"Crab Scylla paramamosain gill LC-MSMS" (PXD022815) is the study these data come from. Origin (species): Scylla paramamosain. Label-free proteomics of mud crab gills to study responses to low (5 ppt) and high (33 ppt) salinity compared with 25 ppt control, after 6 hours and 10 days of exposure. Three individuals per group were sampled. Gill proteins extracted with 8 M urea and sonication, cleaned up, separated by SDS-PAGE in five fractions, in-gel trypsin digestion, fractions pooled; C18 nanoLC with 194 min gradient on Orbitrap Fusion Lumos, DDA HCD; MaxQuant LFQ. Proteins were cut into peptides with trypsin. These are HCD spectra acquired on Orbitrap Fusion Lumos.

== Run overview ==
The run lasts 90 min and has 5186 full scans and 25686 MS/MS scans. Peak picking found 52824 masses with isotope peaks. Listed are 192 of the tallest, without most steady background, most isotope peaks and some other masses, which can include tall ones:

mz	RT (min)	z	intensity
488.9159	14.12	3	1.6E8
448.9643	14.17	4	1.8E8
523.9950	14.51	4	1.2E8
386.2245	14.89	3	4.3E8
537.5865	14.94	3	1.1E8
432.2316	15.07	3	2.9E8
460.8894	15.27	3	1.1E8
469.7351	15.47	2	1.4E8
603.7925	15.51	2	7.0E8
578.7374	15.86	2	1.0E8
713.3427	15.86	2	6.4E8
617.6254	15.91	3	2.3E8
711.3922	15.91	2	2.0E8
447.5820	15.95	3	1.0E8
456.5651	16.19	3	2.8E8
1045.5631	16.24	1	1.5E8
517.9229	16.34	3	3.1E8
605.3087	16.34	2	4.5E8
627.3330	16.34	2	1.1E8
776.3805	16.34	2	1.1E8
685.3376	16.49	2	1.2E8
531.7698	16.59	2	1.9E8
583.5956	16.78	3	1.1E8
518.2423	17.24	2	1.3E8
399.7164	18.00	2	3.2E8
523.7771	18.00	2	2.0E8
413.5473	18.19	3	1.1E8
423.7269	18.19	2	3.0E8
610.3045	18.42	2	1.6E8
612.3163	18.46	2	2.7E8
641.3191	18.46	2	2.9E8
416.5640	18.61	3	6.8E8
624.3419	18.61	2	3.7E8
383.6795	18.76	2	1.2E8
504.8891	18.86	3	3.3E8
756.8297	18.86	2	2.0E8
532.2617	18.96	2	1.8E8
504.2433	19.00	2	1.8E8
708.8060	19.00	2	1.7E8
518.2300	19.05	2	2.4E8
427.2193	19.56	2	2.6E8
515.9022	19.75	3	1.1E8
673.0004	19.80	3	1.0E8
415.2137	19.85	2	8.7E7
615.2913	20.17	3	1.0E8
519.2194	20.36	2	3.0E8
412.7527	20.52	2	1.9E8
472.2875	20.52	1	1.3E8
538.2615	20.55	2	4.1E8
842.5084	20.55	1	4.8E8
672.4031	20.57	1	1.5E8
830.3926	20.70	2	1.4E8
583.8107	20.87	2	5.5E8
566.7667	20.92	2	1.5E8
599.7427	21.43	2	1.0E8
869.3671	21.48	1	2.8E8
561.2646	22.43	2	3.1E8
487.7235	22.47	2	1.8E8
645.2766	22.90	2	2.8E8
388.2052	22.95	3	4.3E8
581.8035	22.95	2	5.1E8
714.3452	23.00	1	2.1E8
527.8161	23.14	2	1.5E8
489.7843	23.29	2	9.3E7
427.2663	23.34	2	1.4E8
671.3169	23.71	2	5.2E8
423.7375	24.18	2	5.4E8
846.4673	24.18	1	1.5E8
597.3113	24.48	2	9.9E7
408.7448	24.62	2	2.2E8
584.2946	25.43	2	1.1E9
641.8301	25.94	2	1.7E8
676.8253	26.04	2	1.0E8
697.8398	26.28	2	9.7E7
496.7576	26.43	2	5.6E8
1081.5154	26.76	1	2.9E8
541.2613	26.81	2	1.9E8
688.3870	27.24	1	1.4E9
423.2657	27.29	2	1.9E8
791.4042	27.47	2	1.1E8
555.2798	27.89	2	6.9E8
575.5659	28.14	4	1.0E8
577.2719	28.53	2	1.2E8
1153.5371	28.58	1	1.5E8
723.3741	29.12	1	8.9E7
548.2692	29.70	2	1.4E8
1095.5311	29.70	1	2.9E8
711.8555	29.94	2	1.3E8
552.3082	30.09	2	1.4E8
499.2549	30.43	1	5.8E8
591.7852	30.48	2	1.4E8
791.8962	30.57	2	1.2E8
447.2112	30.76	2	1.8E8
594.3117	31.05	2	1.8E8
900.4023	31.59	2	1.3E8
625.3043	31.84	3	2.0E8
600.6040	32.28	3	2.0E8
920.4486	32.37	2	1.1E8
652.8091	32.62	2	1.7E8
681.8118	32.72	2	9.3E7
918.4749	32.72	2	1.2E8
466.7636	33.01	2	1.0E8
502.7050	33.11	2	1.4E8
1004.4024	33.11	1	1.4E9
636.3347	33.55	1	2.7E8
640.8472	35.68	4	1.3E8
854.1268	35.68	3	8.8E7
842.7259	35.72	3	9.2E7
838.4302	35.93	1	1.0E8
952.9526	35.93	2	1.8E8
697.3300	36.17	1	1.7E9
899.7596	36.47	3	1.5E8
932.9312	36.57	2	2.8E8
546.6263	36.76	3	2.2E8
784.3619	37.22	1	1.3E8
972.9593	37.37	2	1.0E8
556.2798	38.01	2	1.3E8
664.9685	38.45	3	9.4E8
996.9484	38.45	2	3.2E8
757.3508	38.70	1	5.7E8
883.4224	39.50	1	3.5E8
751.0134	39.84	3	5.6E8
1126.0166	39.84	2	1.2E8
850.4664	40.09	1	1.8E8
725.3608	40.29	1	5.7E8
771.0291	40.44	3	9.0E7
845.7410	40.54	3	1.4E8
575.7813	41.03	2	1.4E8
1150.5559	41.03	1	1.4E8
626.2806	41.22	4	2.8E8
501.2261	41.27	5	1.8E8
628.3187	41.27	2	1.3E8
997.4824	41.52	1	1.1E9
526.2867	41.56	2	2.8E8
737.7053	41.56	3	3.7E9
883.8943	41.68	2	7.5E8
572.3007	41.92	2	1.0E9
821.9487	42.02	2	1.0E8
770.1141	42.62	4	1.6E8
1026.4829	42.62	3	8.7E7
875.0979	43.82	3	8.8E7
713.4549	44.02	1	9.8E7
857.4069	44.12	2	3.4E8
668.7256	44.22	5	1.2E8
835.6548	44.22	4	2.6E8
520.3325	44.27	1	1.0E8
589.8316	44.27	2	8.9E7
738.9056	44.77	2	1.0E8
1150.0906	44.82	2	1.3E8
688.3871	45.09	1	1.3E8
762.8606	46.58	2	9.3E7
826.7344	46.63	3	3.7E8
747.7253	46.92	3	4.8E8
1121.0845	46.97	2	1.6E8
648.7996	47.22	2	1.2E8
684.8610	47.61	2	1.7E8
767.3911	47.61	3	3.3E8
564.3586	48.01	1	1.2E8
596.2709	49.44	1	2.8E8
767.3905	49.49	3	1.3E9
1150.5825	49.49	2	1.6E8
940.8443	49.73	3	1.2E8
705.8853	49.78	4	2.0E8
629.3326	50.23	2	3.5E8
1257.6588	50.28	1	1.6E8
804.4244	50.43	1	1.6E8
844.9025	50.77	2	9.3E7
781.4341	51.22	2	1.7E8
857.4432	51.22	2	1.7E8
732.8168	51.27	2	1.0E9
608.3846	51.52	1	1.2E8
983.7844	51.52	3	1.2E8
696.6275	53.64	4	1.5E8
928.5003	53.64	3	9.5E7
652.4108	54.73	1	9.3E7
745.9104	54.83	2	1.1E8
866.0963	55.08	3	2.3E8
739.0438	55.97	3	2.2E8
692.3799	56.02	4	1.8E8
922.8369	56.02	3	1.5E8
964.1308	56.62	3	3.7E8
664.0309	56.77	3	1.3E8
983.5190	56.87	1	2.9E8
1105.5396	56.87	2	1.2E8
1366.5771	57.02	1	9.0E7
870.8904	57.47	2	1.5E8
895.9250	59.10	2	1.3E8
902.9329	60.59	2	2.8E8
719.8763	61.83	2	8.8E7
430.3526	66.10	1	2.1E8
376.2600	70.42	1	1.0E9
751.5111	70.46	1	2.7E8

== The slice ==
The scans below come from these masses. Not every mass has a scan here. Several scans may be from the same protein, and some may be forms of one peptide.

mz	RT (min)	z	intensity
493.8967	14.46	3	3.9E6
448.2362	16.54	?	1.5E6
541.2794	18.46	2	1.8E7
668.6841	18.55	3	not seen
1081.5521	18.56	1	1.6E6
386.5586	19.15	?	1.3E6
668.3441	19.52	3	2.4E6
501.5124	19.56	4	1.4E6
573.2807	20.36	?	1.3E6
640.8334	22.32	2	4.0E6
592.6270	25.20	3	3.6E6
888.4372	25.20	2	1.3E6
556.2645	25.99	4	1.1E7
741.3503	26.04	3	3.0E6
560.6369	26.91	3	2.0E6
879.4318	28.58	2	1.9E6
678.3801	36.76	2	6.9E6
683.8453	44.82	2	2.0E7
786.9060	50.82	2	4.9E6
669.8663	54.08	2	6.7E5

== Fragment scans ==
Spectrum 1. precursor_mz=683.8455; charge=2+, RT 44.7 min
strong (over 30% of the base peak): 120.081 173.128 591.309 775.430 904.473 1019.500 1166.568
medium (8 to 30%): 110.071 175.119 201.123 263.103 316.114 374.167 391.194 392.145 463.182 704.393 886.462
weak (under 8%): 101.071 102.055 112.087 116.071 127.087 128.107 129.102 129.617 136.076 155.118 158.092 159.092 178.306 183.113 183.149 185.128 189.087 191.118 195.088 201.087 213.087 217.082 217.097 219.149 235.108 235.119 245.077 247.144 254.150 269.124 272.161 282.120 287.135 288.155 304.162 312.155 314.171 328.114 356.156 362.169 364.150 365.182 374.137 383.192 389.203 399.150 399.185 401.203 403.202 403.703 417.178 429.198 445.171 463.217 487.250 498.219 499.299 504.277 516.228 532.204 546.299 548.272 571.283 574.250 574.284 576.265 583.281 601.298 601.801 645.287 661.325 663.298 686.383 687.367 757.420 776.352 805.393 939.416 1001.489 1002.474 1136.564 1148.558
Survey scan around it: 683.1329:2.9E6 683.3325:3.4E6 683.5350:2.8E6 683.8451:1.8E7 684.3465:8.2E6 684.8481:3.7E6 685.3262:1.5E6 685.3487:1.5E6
Proposed sequence: TVFDEAISISER, 99%
Marked peaks: 175.119: y1, 304.162: y2, 391.194: y3, 504.277: y4, 591.309: y5, 704.393: y6, 775.430: y7, 904.473: y8, 1019.500: y9, 1166.568: y10, 201.123: b2, 463.217: b4, 663.298: b6, 158.092: y1-NH3, 287.135: y2-NH3, 374.167: y3-NH3, 487.250: y4-NH3, 574.284: y5-NH3, 686.383: y6-H2O, 687.367: y6-NH3, 757.420: y7-H2O, 886.462: y8-H2O, 1001.489: y9-H2O, 1002.474: y9-NH3, 1148.558: y10-H2O, 183.113: b2-H2O, 574.250: b5-H2O, 645.287: b6-H2O, 173.128: a2, 185.128: internal AI, 189.087: internal SE-CO, 201.087: internal EA, 217.082: internal SE, 219.149: internal VF-CO, 235.108: internal FD-CO, 245.077: internal DE, 247.144: internal VF, 254.150: internal AIS-H2O, 263.103: internal FD, 272.161: internal AIS, 288.155: internal SIS, 314.171: internal EAI, 316.114: internal DEA, 362.169: internal VFD, 374.137: internal FDE-H2O, 392.145: internal FDE, 401.203: internal EAIS, 429.198: internal DEAI, 463.182: internal FDEA, 102.055: imm E, 112.087: imm R-NH3, 120.081: imm F

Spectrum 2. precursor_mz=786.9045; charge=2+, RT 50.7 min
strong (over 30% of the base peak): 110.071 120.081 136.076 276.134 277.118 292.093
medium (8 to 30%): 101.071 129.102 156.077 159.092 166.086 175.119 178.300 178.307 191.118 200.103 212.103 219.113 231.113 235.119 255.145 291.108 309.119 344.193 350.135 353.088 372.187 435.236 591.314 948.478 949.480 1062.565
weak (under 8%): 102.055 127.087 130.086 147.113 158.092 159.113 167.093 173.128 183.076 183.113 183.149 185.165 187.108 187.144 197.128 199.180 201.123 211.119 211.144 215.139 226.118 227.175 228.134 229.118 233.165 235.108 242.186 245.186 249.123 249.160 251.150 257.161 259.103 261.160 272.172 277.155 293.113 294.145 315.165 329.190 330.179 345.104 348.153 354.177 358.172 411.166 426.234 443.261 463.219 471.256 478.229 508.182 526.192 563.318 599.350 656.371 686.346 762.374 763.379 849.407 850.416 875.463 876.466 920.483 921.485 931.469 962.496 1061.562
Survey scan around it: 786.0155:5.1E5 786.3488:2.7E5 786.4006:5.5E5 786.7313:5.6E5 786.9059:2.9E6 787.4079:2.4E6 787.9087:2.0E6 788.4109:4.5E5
Proposed sequence: VSGGGLKGEYIFAQF, 99%
Marked peaks: 166.086: y1, 294.145: y2, 187.108: b2, 358.172: b5, 471.256: b6, 599.350: b7, 656.371: b8, 948.478: b10, 1061.562: b11, 276.134: y2-H2O, 277.118: y2-NH3, 348.153: y3-NH3, 226.118: b3-H2O, 159.113: a2, 330.179: a5, 443.261: a6, 920.483: a10, 228.134: internal GGL, 259.103: internal SGGG, 315.165: internal KGE, 350.135: internal GEY, 463.219: internal GEYI, 478.229: internal KGEY, 101.071: imm Q, 102.055: imm E, 120.081: imm F, 136.076: imm Y

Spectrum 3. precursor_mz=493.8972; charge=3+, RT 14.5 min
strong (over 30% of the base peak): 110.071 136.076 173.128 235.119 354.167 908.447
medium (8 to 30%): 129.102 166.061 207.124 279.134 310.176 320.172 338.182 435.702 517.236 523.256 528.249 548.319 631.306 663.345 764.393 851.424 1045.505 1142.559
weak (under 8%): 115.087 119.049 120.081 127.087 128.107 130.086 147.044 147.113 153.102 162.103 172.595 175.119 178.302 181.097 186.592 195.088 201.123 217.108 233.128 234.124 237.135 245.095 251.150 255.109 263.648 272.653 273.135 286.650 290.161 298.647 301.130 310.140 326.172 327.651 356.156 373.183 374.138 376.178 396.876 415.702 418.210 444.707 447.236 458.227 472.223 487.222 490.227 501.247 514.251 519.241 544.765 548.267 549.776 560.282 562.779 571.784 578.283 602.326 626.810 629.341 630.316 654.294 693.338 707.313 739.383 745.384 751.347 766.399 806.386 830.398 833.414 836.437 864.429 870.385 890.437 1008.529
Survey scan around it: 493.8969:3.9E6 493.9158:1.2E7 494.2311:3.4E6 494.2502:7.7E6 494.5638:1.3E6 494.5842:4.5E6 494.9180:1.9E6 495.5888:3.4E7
Proposed sequence: YPM(ox)ELHM(ox)VHYK, 40%
Marked peaks: 147.113: y1, 310.176: y2, 447.236: y3, 693.338: y5, 830.398: y6, 415.702: y6²⁺, 129.102: y1-H2O, 130.086: y1-NH3, 629.341: y5-CH4SO, 766.399: y6-CH4SO, 1008.529: y8-CH4SO, 528.249: y8-NH3²⁺, 870.385: b7-CH4SO, 233.128: a2, 374.138: internal PM(ox)E, 487.222: internal PM(ox)EL, 110.071: imm H, 136.076: imm Y

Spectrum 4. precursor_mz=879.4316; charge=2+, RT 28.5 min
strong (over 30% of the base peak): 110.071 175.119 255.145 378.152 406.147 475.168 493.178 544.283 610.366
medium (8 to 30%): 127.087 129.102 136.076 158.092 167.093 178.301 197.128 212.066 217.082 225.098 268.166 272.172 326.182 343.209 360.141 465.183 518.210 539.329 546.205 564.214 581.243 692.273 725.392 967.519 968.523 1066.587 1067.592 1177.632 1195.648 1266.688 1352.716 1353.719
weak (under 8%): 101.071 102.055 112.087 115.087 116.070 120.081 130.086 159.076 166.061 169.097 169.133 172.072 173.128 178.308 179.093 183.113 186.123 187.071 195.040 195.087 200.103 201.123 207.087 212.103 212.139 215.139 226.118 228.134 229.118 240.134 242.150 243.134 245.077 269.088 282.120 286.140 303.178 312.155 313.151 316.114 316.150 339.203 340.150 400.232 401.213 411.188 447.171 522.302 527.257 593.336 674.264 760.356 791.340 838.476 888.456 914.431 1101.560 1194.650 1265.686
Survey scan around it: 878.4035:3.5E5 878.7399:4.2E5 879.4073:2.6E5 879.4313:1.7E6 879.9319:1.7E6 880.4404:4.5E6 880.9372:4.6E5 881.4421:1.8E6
Proposed sequence: N(-nh3)NGHSAQVEIDAPVAPR, 35%; NN(-nh3)GHSAQVEIDAPVAPR, 35%
Marked peaks for the leading candidate: 175.119: y1, 272.172: y2, 343.209: y3, 539.329: y5, 610.366: y6, 725.392: y7, 838.476: y8, 967.519: y9, 1066.587: y10, 1194.650: y11, 1265.686: y12, 1352.716: y13, 212.066: b2, 269.088: b3, 406.147: b4, 493.178: b5, 564.214: b6, 692.273: b7, 791.340: b8, 158.092: y1-NH3, 255.145: y2-NH3, 326.182: y3-NH3, 522.302: y5-NH3, 593.336: y6-NH3, 195.040: b2-NH3, 475.168: b5-H2O, 546.205: b6-H2O, 674.264: b7-H2O, 378.152: a4, 465.183: a5, 159.076: internal SA, 167.093: internal GH-CO, 169.097: internal AP, 169.133: internal PV-CO, 172.072: internal NG, 187.071: internal DA, 195.087: internal GH, 197.128: internal PV, 200.103: internal AQ, 201.123: internal VE-CO, 207.087: internal HS-H2O, 215.139: internal EI-CO, 225.098: internal HS, 228.134: internal QV, 229.118: internal VE, 243.134: internal EI, 268.166: internal APV, 282.120: internal GHS, 339.203: internal APVA, 101.071: imm Q, 102.055: imm E, 110.071: imm H, 112.087: imm R-NH3

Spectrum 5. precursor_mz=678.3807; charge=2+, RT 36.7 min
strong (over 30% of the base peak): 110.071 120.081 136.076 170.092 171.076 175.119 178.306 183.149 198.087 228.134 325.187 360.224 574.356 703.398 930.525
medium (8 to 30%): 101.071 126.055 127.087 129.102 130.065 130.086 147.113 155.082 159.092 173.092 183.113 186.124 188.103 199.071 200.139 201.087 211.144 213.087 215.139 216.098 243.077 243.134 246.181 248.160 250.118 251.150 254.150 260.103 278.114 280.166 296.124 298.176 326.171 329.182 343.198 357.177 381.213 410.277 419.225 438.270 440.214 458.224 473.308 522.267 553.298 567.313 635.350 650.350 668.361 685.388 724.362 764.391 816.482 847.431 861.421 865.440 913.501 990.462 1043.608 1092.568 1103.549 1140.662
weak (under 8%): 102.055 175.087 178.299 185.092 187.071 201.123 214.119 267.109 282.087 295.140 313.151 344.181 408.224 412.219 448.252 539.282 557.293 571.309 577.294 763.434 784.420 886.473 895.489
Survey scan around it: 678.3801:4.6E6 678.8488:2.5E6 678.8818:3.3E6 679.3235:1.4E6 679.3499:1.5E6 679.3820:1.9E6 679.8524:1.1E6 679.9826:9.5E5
Proposed sequence: QSPINIETLNVK, 99%
Marked peaks: 147.113: y1, 246.181: y2, 360.224: y3, 473.308: y4, 574.356: y5, 703.398: y6, 816.482: y7, 930.525: y8, 1043.608: y9, 1140.662: y10, 216.098: b2, 313.151: b3, 129.102: y1-H2O, 130.086: y1-NH3, 343.198: y3-NH3, 685.388: y6-H2O, 913.501: y8-NH3, 198.087: b2-H2O, 199.071: b2-NH3, 295.140: b3-H2O, 296.124: b3-NH3, 408.224: b4-H2O, 522.267: b5-H2O, 635.350: b6-H2O, 764.391: b7-H2O, 865.440: b8-H2O, 1092.568: b10-H2O, 101.071: a1, 188.103: a2, 280.166: internal SPI-H2O, 298.176: internal SPI, 325.187: internal PIN, 326.171: internal IET-H2O, 329.182: internal TLN, 344.181: internal IET, 357.177: internal NIE, 412.219: internal SPIN, 438.270: internal PINI, 458.224: internal NIET, 567.313: internal PINIE, 668.361: internal PINIET, 102.055: imm E

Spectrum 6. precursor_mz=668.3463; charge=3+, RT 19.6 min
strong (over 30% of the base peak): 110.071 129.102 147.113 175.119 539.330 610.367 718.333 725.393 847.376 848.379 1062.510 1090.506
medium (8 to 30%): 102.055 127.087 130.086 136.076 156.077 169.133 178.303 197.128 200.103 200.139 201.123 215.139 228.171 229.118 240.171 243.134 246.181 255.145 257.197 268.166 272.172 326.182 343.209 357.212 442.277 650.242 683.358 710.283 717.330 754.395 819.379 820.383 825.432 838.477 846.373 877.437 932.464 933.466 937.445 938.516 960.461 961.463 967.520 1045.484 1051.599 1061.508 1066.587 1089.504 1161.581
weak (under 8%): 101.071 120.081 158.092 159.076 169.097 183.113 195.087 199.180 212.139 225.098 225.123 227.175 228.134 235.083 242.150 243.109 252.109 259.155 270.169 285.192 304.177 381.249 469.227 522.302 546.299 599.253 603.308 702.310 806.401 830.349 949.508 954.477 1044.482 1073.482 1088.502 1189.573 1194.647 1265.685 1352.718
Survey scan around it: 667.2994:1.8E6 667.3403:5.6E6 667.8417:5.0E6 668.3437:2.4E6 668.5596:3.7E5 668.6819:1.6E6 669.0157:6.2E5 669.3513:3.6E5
Proposed sequence: VKNN(deam)GHSAQVEIDAPVAPR, 80%; VKN(deam)NGHSAQVEIDAPVAPR, 15%
Marked peaks for the leading candidate: 175.119: y1, 272.172: y2, 343.209: y3, 442.277: y4, 539.330: y5, 270.169: y5²⁺, 610.367: y6, 725.393: y7, 838.477: y8, 967.520: y9, 1066.587: y10, 1194.647: y11, 1265.685: y12, 1352.718: y13, 228.171: b2, 937.445: b9, 469.227: b9²⁺, 158.092: y1-NH3, 255.145: y2-NH3, 326.182: y3-NH3, 522.302: y5-NH3, 949.508: y9-H2O, 268.166: internal APV, 101.071: imm Q, 102.055: imm E, 110.071: imm H

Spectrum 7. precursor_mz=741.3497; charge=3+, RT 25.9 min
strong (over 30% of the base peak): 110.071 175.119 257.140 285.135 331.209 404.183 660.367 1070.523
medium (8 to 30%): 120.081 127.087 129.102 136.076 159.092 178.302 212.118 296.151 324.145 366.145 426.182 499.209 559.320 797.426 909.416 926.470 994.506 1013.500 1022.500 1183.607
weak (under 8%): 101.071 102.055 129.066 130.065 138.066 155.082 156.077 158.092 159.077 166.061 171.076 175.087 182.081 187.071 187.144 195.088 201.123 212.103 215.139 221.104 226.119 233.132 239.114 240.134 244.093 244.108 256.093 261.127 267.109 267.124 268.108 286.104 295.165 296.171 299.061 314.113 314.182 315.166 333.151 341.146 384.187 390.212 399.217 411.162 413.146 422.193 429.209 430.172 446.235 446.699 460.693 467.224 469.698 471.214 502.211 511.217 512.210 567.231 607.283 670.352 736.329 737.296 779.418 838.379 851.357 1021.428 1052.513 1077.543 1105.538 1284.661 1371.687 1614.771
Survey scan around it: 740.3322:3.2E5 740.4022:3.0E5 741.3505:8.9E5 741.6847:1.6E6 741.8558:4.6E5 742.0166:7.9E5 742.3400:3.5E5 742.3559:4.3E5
Proposed sequence: HFHWGADSTLGSEHTIDGVR, 99%
Marked peaks: 175.119: y1, 331.209: y3, 446.235: y4, 559.320: y5, 660.367: y6, 797.426: y7, 399.217: y7²⁺, 926.470: y8, 1013.500: y9, 1070.523: y10, 1183.607: y11, 1284.661: y12, 1371.687: y13, 1614.771: y16, 285.135: b2, 422.193: b3, 333.151: b5²⁺, 736.329: b6, 851.357: b7, 426.182: b7²⁺, 469.698: b8²⁺, 158.092: y1-NH3, 314.182: y3-NH3, 429.209: y4-NH3, 779.418: y7-H2O, 390.212: y7-H2O²⁺, 1052.513: y10-H2O, 267.124: b2-H2O, 404.183: b3-H2O, 324.145: b5-H2O²⁺, 460.693: b8-H2O²⁺, 1021.428: b9-H2O, 511.217: b9-H2O²⁺, 257.140: a2, 101.071: internal GA-CO, 129.066: internal GA, 159.077: internal AD-CO, 187.071: internal AD, 187.144: internal TL-CO, 215.139: internal TL, 221.104: internal HT-H2O, 239.114: internal HT, 244.093: internal GAD, 244.108: internal WG, 267.109: internal EH, 411.162: internal GSEH, 430.172: internal WGAD, 467.224: internal HTID, 471.214: internal FHW, 102.055: imm E, 110.071: imm H, 120.081: imm F, 159.092: imm W

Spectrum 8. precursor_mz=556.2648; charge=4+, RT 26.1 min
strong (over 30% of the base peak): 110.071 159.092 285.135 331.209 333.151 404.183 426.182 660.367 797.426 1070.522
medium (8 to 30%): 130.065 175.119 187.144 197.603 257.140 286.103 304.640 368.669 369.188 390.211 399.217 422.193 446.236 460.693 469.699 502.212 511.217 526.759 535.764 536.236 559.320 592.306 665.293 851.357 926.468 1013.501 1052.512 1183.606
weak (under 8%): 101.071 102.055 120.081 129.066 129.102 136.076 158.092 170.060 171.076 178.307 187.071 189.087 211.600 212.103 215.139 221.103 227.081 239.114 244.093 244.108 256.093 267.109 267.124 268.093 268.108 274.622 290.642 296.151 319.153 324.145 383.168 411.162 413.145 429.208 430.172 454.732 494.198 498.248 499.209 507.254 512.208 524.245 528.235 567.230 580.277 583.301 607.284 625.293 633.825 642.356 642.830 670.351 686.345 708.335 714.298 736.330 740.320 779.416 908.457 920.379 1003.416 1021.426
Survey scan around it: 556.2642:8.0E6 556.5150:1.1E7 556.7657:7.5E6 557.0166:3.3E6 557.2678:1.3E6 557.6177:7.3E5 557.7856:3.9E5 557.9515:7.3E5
The same neutral mass as scan 7, at another charge and at about the same time. Recurring here: scan 7's y5, y6, y7, y7²⁺, y8, y9, y10 and y11.
Proposed sequence: HFHWGADSTLGSEHTIDGVR, 99%
Marked peaks: 175.119: y1, 331.209: y3, 446.236: y4, 559.320: y5, 660.367: y6, 797.426: y7, 399.217: y7²⁺, 926.468: y8, 1013.501: y9, 507.254: y9²⁺, 1070.522: y10, 535.764: y10²⁺, 1183.606: y11, 592.306: y11²⁺, 642.830: y12²⁺, 686.345: y13²⁺, 285.135: b2, 422.193: b3, 211.600: b3²⁺, 304.640: b4²⁺, 665.293: b5, 333.151: b5²⁺, 736.330: b6, 368.669: b6²⁺, 851.357: b7, 426.182: b7²⁺, 469.699: b8²⁺, 158.092: y1-NH3, 429.208: y4-NH3, 642.356: y6-H2O, 779.416: y7-H2O, 390.211: y7-H2O²⁺, 908.457: y8-H2O, 454.732: y8-H2O²⁺, 498.248: y9-H2O²⁺, 1052.512: y10-H2O, 526.759: y10-H2O²⁺, 583.301: y11-H2O²⁺, 633.825: y12-H2O²⁺, 267.124: b2-H2O, 404.183: b3-H2O, 324.145: b5-H2O²⁺, 920.379: b8-H2O, 460.693: b8-H2O²⁺, 1021.426: b9-H2O, 511.217: b9-H2O²⁺, 257.140: a2, 708.335: a6, 101.071: internal GA-CO, 129.066: internal GA, 171.076: internal ST-H2O, 187.071: internal AD, 187.144: internal TL-CO, 189.087: internal ST, 215.139: internal TL, 221.103: internal HT-H2O, 239.114: internal HT, 244.093: internal GAD, 244.108: internal WG, 267.109: internal EH, 411.162: internal GSEH, 430.172: internal WGAD, 528.235: internal FHWG, 102.055: imm E, 110.071: imm H, 120.081: imm F, 159.092: imm W

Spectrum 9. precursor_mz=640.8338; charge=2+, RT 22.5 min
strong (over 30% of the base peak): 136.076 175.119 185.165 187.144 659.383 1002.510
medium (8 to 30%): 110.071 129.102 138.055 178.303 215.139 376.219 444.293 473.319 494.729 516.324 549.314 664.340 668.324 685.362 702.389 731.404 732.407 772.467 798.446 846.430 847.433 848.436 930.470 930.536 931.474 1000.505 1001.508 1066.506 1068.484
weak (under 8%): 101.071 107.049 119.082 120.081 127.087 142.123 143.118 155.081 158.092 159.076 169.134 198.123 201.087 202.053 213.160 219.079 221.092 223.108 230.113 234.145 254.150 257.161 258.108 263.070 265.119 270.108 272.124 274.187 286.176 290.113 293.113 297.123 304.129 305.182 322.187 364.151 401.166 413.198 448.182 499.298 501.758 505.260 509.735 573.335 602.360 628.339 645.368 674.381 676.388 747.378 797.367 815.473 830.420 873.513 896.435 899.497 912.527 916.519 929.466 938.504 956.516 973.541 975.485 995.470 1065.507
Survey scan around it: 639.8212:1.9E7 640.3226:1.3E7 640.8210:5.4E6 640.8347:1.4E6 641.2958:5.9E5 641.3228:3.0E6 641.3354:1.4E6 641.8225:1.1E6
Proposed sequence: GSYGTLGEAVK(carb)R, 75%
Marked peaks: 175.119: y1, 516.324: y4, 645.368: y5, 702.389: y6, 815.473: y7, 916.519: y8, 973.541: y9, 158.092: y1-NH3, 499.298: y4-NH3, 628.339: y5-NH3, 685.362: y6-NH3, 798.446: y7-NH3, 899.497: y8-NH3, 956.516: y9-NH3, 290.113: b3-H2O, 448.182: b5-H2O, 136.076: imm Y

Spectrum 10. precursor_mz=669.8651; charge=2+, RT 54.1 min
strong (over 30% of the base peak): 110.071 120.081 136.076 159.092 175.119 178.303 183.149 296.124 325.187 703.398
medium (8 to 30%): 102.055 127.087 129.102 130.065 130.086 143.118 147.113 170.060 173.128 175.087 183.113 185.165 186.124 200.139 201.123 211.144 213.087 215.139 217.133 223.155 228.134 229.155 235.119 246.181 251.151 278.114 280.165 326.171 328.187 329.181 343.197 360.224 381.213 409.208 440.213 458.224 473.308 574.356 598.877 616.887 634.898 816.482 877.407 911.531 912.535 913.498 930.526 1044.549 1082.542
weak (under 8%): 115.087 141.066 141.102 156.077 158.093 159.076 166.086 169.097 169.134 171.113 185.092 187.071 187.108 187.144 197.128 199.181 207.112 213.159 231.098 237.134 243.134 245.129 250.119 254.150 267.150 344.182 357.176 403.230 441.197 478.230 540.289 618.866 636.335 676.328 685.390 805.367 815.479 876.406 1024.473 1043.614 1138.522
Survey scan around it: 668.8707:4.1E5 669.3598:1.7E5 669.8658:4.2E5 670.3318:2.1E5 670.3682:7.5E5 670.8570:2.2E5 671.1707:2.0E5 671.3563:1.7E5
Relative to scan 5, the neutral mass is about 17.03 Da lighter. Recurring here: that scan's y2, y3, y4, y5, y6, y7, y8 and y9. Moved by the same mass: that scan's b3 to 296.124.
Proposed sequence: (pyro)-QSPINIETLNVK, 99%
Marked peaks: 147.113: y1, 246.181: y2, 360.224: y3, 473.308: y4, 574.356: y5, 703.398: y6, 816.482: y7, 930.526: y8, 1043.614: y9, 296.124: b3, 409.208: b4, 636.335: b6, 129.102: y1-H2O, 130.086: y1-NH3, 229.155: y2-NH3, 343.197: y3-NH3, 685.390: y6-H2O, 913.498: y8-NH3, 278.114: b3-H2O, 381.213: a4, 102.055: imm E

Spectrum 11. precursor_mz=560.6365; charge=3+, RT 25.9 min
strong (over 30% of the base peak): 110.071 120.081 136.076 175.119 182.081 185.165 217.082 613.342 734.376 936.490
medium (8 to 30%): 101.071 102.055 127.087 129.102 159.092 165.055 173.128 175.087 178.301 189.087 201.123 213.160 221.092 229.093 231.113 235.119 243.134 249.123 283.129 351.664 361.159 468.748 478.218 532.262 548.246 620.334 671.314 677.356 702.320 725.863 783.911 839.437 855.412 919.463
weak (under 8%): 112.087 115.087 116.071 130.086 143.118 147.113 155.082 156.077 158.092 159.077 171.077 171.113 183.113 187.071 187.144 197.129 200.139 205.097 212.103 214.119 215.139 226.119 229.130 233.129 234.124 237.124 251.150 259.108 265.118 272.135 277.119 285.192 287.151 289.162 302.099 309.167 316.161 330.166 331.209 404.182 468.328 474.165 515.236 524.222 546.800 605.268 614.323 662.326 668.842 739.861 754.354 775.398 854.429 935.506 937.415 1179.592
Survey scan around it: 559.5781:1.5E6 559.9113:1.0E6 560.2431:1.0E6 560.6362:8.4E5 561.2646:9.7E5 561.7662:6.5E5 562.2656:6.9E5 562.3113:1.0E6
Proposed sequence: IVNNFRPPQ(deam)PLNNR, 75%; IVNNFRPPQPLN(deam)NR, 20%
Marked peaks for the leading candidate: 175.119: y1, 289.162: y2, 613.342: y5, 839.437: y7, 936.490: y8, 468.748: y8²⁺, 546.800: y9²⁺, 620.334: y10²⁺, 677.356: y11²⁺, 734.376: y12²⁺, 783.911: y13²⁺, 213.160: b2, 158.092: y1-NH3, 272.135: y2-NH3, 919.463: y8-NH3, 668.842: y11-NH3²⁺, 725.863: y12-NH3²⁺, 775.398: y13-NH3²⁺, 185.165: a2, 532.262: internal NNFR, 112.087: imm R-NH3, 120.081: imm F

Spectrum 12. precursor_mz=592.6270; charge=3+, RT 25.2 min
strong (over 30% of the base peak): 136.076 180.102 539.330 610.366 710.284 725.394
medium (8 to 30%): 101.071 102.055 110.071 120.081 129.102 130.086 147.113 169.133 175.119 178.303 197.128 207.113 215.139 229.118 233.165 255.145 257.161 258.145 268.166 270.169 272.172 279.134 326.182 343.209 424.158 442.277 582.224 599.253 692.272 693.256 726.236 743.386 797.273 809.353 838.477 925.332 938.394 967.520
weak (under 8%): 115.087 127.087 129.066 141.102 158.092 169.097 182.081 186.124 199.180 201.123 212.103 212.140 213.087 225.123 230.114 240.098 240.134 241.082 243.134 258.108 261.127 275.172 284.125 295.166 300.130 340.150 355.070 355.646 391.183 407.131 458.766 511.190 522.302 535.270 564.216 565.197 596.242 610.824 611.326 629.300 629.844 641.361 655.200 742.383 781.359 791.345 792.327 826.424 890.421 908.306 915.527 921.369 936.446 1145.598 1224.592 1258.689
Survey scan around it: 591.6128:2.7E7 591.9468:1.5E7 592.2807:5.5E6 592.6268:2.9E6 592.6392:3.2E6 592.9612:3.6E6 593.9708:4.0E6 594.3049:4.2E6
Proposed sequence: NN(deam)GHSAQVEIDAPVAPR, 95%
Marked peaks: 175.119: y1, 272.172: y2, 343.209: y3, 442.277: y4, 539.330: y5, 270.169: y5²⁺, 610.366: y6, 725.394: y7, 838.477: y8, 967.520: y9, 424.158: b4, 511.190: b5, 582.224: b6, 710.284: b7, 355.646: b7²⁺, 809.353: b8, 938.394: b9, 158.092: y1-NH3, 255.145: y2-NH3, 326.182: y3-NH3, 522.302: y5-NH3, 407.131: b4-NH3, 564.216: b6-H2O, 565.197: b6-NH3, 692.272: b7-H2O, 693.256: b7-NH3, 791.345: b8-H2O, 792.327: b8-NH3, 921.369: b9-NH3, 781.359: a8, 141.102: internal AP-CO, 169.097: internal AP, 169.133: internal PV-CO, 197.128: internal PV, 201.123: internal VE-CO, 215.139: internal EI-CO, 225.123: internal EI-H2O, 229.118: internal VE, 243.134: internal EI, 268.166: internal APV, 284.125: internal DAP, 101.071: imm Q, 102.055: imm E, 110.071: imm H

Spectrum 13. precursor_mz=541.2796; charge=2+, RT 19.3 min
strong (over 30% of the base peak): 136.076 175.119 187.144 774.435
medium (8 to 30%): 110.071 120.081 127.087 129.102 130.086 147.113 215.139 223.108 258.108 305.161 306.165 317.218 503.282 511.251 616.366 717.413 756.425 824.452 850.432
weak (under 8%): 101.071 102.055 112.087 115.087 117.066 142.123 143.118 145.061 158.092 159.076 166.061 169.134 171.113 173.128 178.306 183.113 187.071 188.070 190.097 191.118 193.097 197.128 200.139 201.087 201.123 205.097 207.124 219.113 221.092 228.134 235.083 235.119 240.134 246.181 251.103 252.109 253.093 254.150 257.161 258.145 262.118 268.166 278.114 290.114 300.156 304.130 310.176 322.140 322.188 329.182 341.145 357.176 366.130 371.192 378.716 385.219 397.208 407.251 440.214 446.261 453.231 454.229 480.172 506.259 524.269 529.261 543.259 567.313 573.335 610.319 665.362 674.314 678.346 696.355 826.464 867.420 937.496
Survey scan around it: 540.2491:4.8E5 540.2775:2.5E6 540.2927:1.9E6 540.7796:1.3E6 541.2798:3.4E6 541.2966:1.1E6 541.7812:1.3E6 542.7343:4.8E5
Proposed sequence: GSYGTLGEAVK, 99%
Marked peaks: 147.113: y1, 246.181: y2, 317.218: y3, 446.261: y4, 503.282: y5, 616.366: y6, 717.413: y7, 774.435: y8, 937.496: y9, 145.061: b2, 129.102: y1-H2O, 130.086: y1-NH3, 756.425: y8-H2O, 378.716: y8-H2O²⁺, 290.114: b3-H2O, 117.066: a2, 258.108: internal GEA, 300.156: internal LGE, 304.130: internal YGT-H2O, 322.140: internal YGT, 329.182: internal GTLG, 357.176: internal GEAV, 371.192: internal LGEA, 102.055: imm E, 136.076: imm Y

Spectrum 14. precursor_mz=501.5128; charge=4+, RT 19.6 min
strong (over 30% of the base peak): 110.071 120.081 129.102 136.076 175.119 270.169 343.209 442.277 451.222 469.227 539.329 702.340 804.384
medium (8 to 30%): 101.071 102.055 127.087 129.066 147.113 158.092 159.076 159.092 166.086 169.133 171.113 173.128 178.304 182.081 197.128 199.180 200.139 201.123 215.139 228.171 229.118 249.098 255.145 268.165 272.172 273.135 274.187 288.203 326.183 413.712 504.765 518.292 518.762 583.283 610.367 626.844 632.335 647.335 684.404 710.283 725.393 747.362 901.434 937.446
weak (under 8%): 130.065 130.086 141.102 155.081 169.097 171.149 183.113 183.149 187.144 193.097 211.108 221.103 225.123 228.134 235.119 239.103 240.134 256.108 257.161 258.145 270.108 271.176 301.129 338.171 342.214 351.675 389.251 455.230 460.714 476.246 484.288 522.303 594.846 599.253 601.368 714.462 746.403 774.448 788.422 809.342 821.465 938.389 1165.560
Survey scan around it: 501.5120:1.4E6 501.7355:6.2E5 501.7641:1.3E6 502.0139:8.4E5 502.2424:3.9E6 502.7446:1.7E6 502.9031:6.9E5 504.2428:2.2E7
Relative to scan 12, this peptide measures about 227.16 Da heavier. Recurring here: scan 12's y1, y2, y3, y4, y5, y5²⁺, y6 and y7. Moved by the same mass, divided by the ion's charge: scan 12's b7 to 937.446 (b9 here), b7²⁺ to 469.227 (b9²⁺ here), b9 to 1165.560 (b11 here).
Proposed sequence: VKNN(deam)GHSAQVEIDAPVAPR, 75%; VKNNGHSAQ(deam)VEIDAPVAPR, 10%
Marked peaks for the leading candidate: 175.119: y1, 272.172: y2, 343.209: y3, 442.277: y4, 539.329: y5, 270.169: y5²⁺, 610.367: y6, 725.393: y7, 228.171: b2, 342.214: b3, 937.446: b9, 469.227: b9²⁺, 518.762: b10²⁺, 1165.560: b11, 583.283: b11²⁺, 158.092: y1-NH3, 255.145: y2-NH3, 326.183: y3-NH3, 522.303: y5-NH3, 460.714: b9-NH3²⁺, 268.165: internal APV, 101.071: imm Q, 102.055: imm E, 110.071: imm H

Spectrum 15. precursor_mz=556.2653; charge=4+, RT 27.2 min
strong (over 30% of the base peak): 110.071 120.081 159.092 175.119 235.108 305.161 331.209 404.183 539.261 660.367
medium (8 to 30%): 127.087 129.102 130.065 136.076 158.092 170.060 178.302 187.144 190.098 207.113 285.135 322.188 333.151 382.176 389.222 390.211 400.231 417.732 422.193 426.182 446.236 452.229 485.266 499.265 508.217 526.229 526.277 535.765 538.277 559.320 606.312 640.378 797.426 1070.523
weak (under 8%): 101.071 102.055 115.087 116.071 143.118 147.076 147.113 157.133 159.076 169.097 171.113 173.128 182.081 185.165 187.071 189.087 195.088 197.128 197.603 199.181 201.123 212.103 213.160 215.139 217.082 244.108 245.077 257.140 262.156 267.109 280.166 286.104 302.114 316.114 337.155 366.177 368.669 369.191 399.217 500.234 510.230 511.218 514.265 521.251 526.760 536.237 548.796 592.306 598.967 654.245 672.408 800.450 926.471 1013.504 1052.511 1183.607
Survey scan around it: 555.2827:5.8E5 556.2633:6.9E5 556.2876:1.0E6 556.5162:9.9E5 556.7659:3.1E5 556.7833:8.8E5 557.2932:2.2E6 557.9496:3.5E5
Same precursor as scan 8. The peaks in common include that scan's y7, y7²⁺, y8, y9, y10, y10²⁺, y11 and y11²⁺.
Proposed sequence: HFHWGADSTLGSEHTIDGVR, 99%
Marked peaks: 175.119: y1, 331.209: y3, 446.236: y4, 559.320: y5, 280.166: y5²⁺, 660.367: y6, 797.426: y7, 399.217: y7²⁺, 926.471: y8, 1013.504: y9, 1070.523: y10, 535.765: y10²⁺, 1183.607: y11, 592.306: y11²⁺, 285.135: b2, 422.193: b3, 333.151: b5²⁺, 368.669: b6²⁺, 426.182: b7²⁺, 158.092: y1-NH3, 390.211: y7-H2O²⁺, 1052.511: y10-H2O, 526.760: y10-H2O²⁺, 404.183: b3-H2O, 511.218: b9-H2O²⁺, 257.140: a2, 143.118: internal LG-CO, 159.076: internal AD-CO, 171.113: internal LG, 187.071: internal AD, 187.144: internal TL-CO, 189.087: internal ST, 197.128: internal TL-H2O, 215.139: internal TL, 217.082: internal SE, 244.108: internal WG, 267.109: internal EH, 102.055: imm E, 110.071: imm H, 120.081: imm F, 159.092: imm W

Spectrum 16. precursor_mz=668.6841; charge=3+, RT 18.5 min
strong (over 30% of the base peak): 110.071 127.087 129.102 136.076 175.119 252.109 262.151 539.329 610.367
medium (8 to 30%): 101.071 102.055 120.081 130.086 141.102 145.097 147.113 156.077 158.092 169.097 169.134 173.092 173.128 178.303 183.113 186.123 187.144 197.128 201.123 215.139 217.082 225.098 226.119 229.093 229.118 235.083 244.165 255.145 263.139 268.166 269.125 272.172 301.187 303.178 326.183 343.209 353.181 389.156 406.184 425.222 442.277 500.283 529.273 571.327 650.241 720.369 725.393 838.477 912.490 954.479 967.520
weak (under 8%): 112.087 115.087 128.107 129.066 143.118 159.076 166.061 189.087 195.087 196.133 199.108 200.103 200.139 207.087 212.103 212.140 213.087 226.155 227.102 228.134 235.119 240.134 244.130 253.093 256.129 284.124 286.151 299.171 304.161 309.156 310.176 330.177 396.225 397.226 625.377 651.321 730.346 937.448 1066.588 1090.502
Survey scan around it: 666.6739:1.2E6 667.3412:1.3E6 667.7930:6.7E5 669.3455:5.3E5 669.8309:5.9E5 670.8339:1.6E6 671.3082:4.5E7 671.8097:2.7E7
Proposed sequence: VKNN(deam)GHSAQVEIDAPVAPR via the M+1 peak, 75%; VKN(deam)NGHSAQVEIDAPVAPR via the M+1 peak, 15%
Marked peaks for the leading candidate: 175.119: y1, 272.172: y2, 343.209: y3, 442.277: y4, 539.329: y5, 610.367: y6, 725.393: y7, 838.477: y8, 967.520: y9, 1066.588: y10, 651.321: b6, 937.448: b9, 158.092: y1-NH3, 255.145: y2-NH3, 326.183: y3-NH3, 268.166: internal APV, 284.124: internal DAP, 299.171: internal AQV, 101.071: imm Q, 102.055: imm E, 110.071: imm H, 112.087: imm R-NH3

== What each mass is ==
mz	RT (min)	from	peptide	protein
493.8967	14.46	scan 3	YPM(ox)ELHM(ox)VHYK (only a guess)	Carbonic anhydrase (A0AAW0TB33), if the peptide is right
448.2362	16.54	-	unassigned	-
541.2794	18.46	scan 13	GSYGTLGEAVK	Carbonic anhydrase (A0AAW0TB33)
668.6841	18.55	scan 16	VKNN(deam)GHSAQVEIDAPVAPR via the M+1 peak (uncertain)	Carbonic anhydrase (A0AAW0TB33)
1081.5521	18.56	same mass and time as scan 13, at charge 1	GSYGTLGEAVK	Carbonic anhydrase (A0AAW0TB33)
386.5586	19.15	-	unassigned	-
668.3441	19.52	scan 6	VKNN(deam)GHSAQVEIDAPVAPR (site uncertain)	Carbonic anhydrase (A0AAW0TB33)
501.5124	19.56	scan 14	VKNN(deam)GHSAQVEIDAPVAPR (site uncertain)	Carbonic anhydrase (A0AAW0TB33)
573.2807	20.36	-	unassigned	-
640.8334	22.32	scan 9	GSYGTLGEAVK(carb)R (uncertain)	Carbonic anhydrase (A0AAW0TB33), if the peptide is right
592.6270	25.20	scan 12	NN(deam)GHSAQVEIDAPVAPR	Carbonic anhydrase (A0AAW0TB33)
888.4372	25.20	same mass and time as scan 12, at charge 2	NN(deam)GHSAQVEIDAPVAPR	Carbonic anhydrase (A0AAW0TB33)
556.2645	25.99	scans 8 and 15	HFHWGADSTLGSEHTIDGVR	Carbonic anhydrase (A0AAW0TB33)
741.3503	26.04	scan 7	HFHWGADSTLGSEHTIDGVR	Carbonic anhydrase (A0AAW0TB33)
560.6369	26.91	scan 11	IVNNFRPPQ(deam)PLNNR (site uncertain)	Carbonic anhydrase (A0AAW0TB33)
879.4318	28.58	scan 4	N(-nh3)NGHSAQVEIDAPVAPR (only a guess)	Carbonic anhydrase (A0AAW0TB33), if the peptide is right
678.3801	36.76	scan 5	QSPINIETLNVK	Carbonic anhydrase (A0AAW0TB33)
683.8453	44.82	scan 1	TVFDEAISISER	Carbonic anhydrase (A0AAW0TB33)
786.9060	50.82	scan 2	VSGGGLKGEYIFAQF	Carbonic anhydrase (A0AAW0TB33)
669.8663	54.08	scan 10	(pyro)-QSPINIETLNVK	Carbonic anhydrase (A0AAW0TB33)

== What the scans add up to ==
- Scans 1, 2, 5, 6, 7, 8, 10, 11, 12, 13, 14, 15 and 16: 8 peptides of Carbonic anhydrase (O3P69_014274, A0AAW0TB33). These scans cover residues 49-60, 81-134, 146-156, 233-244 and 260-273 of its 308 residues. Scans 3, 4 and 9 may belong here too.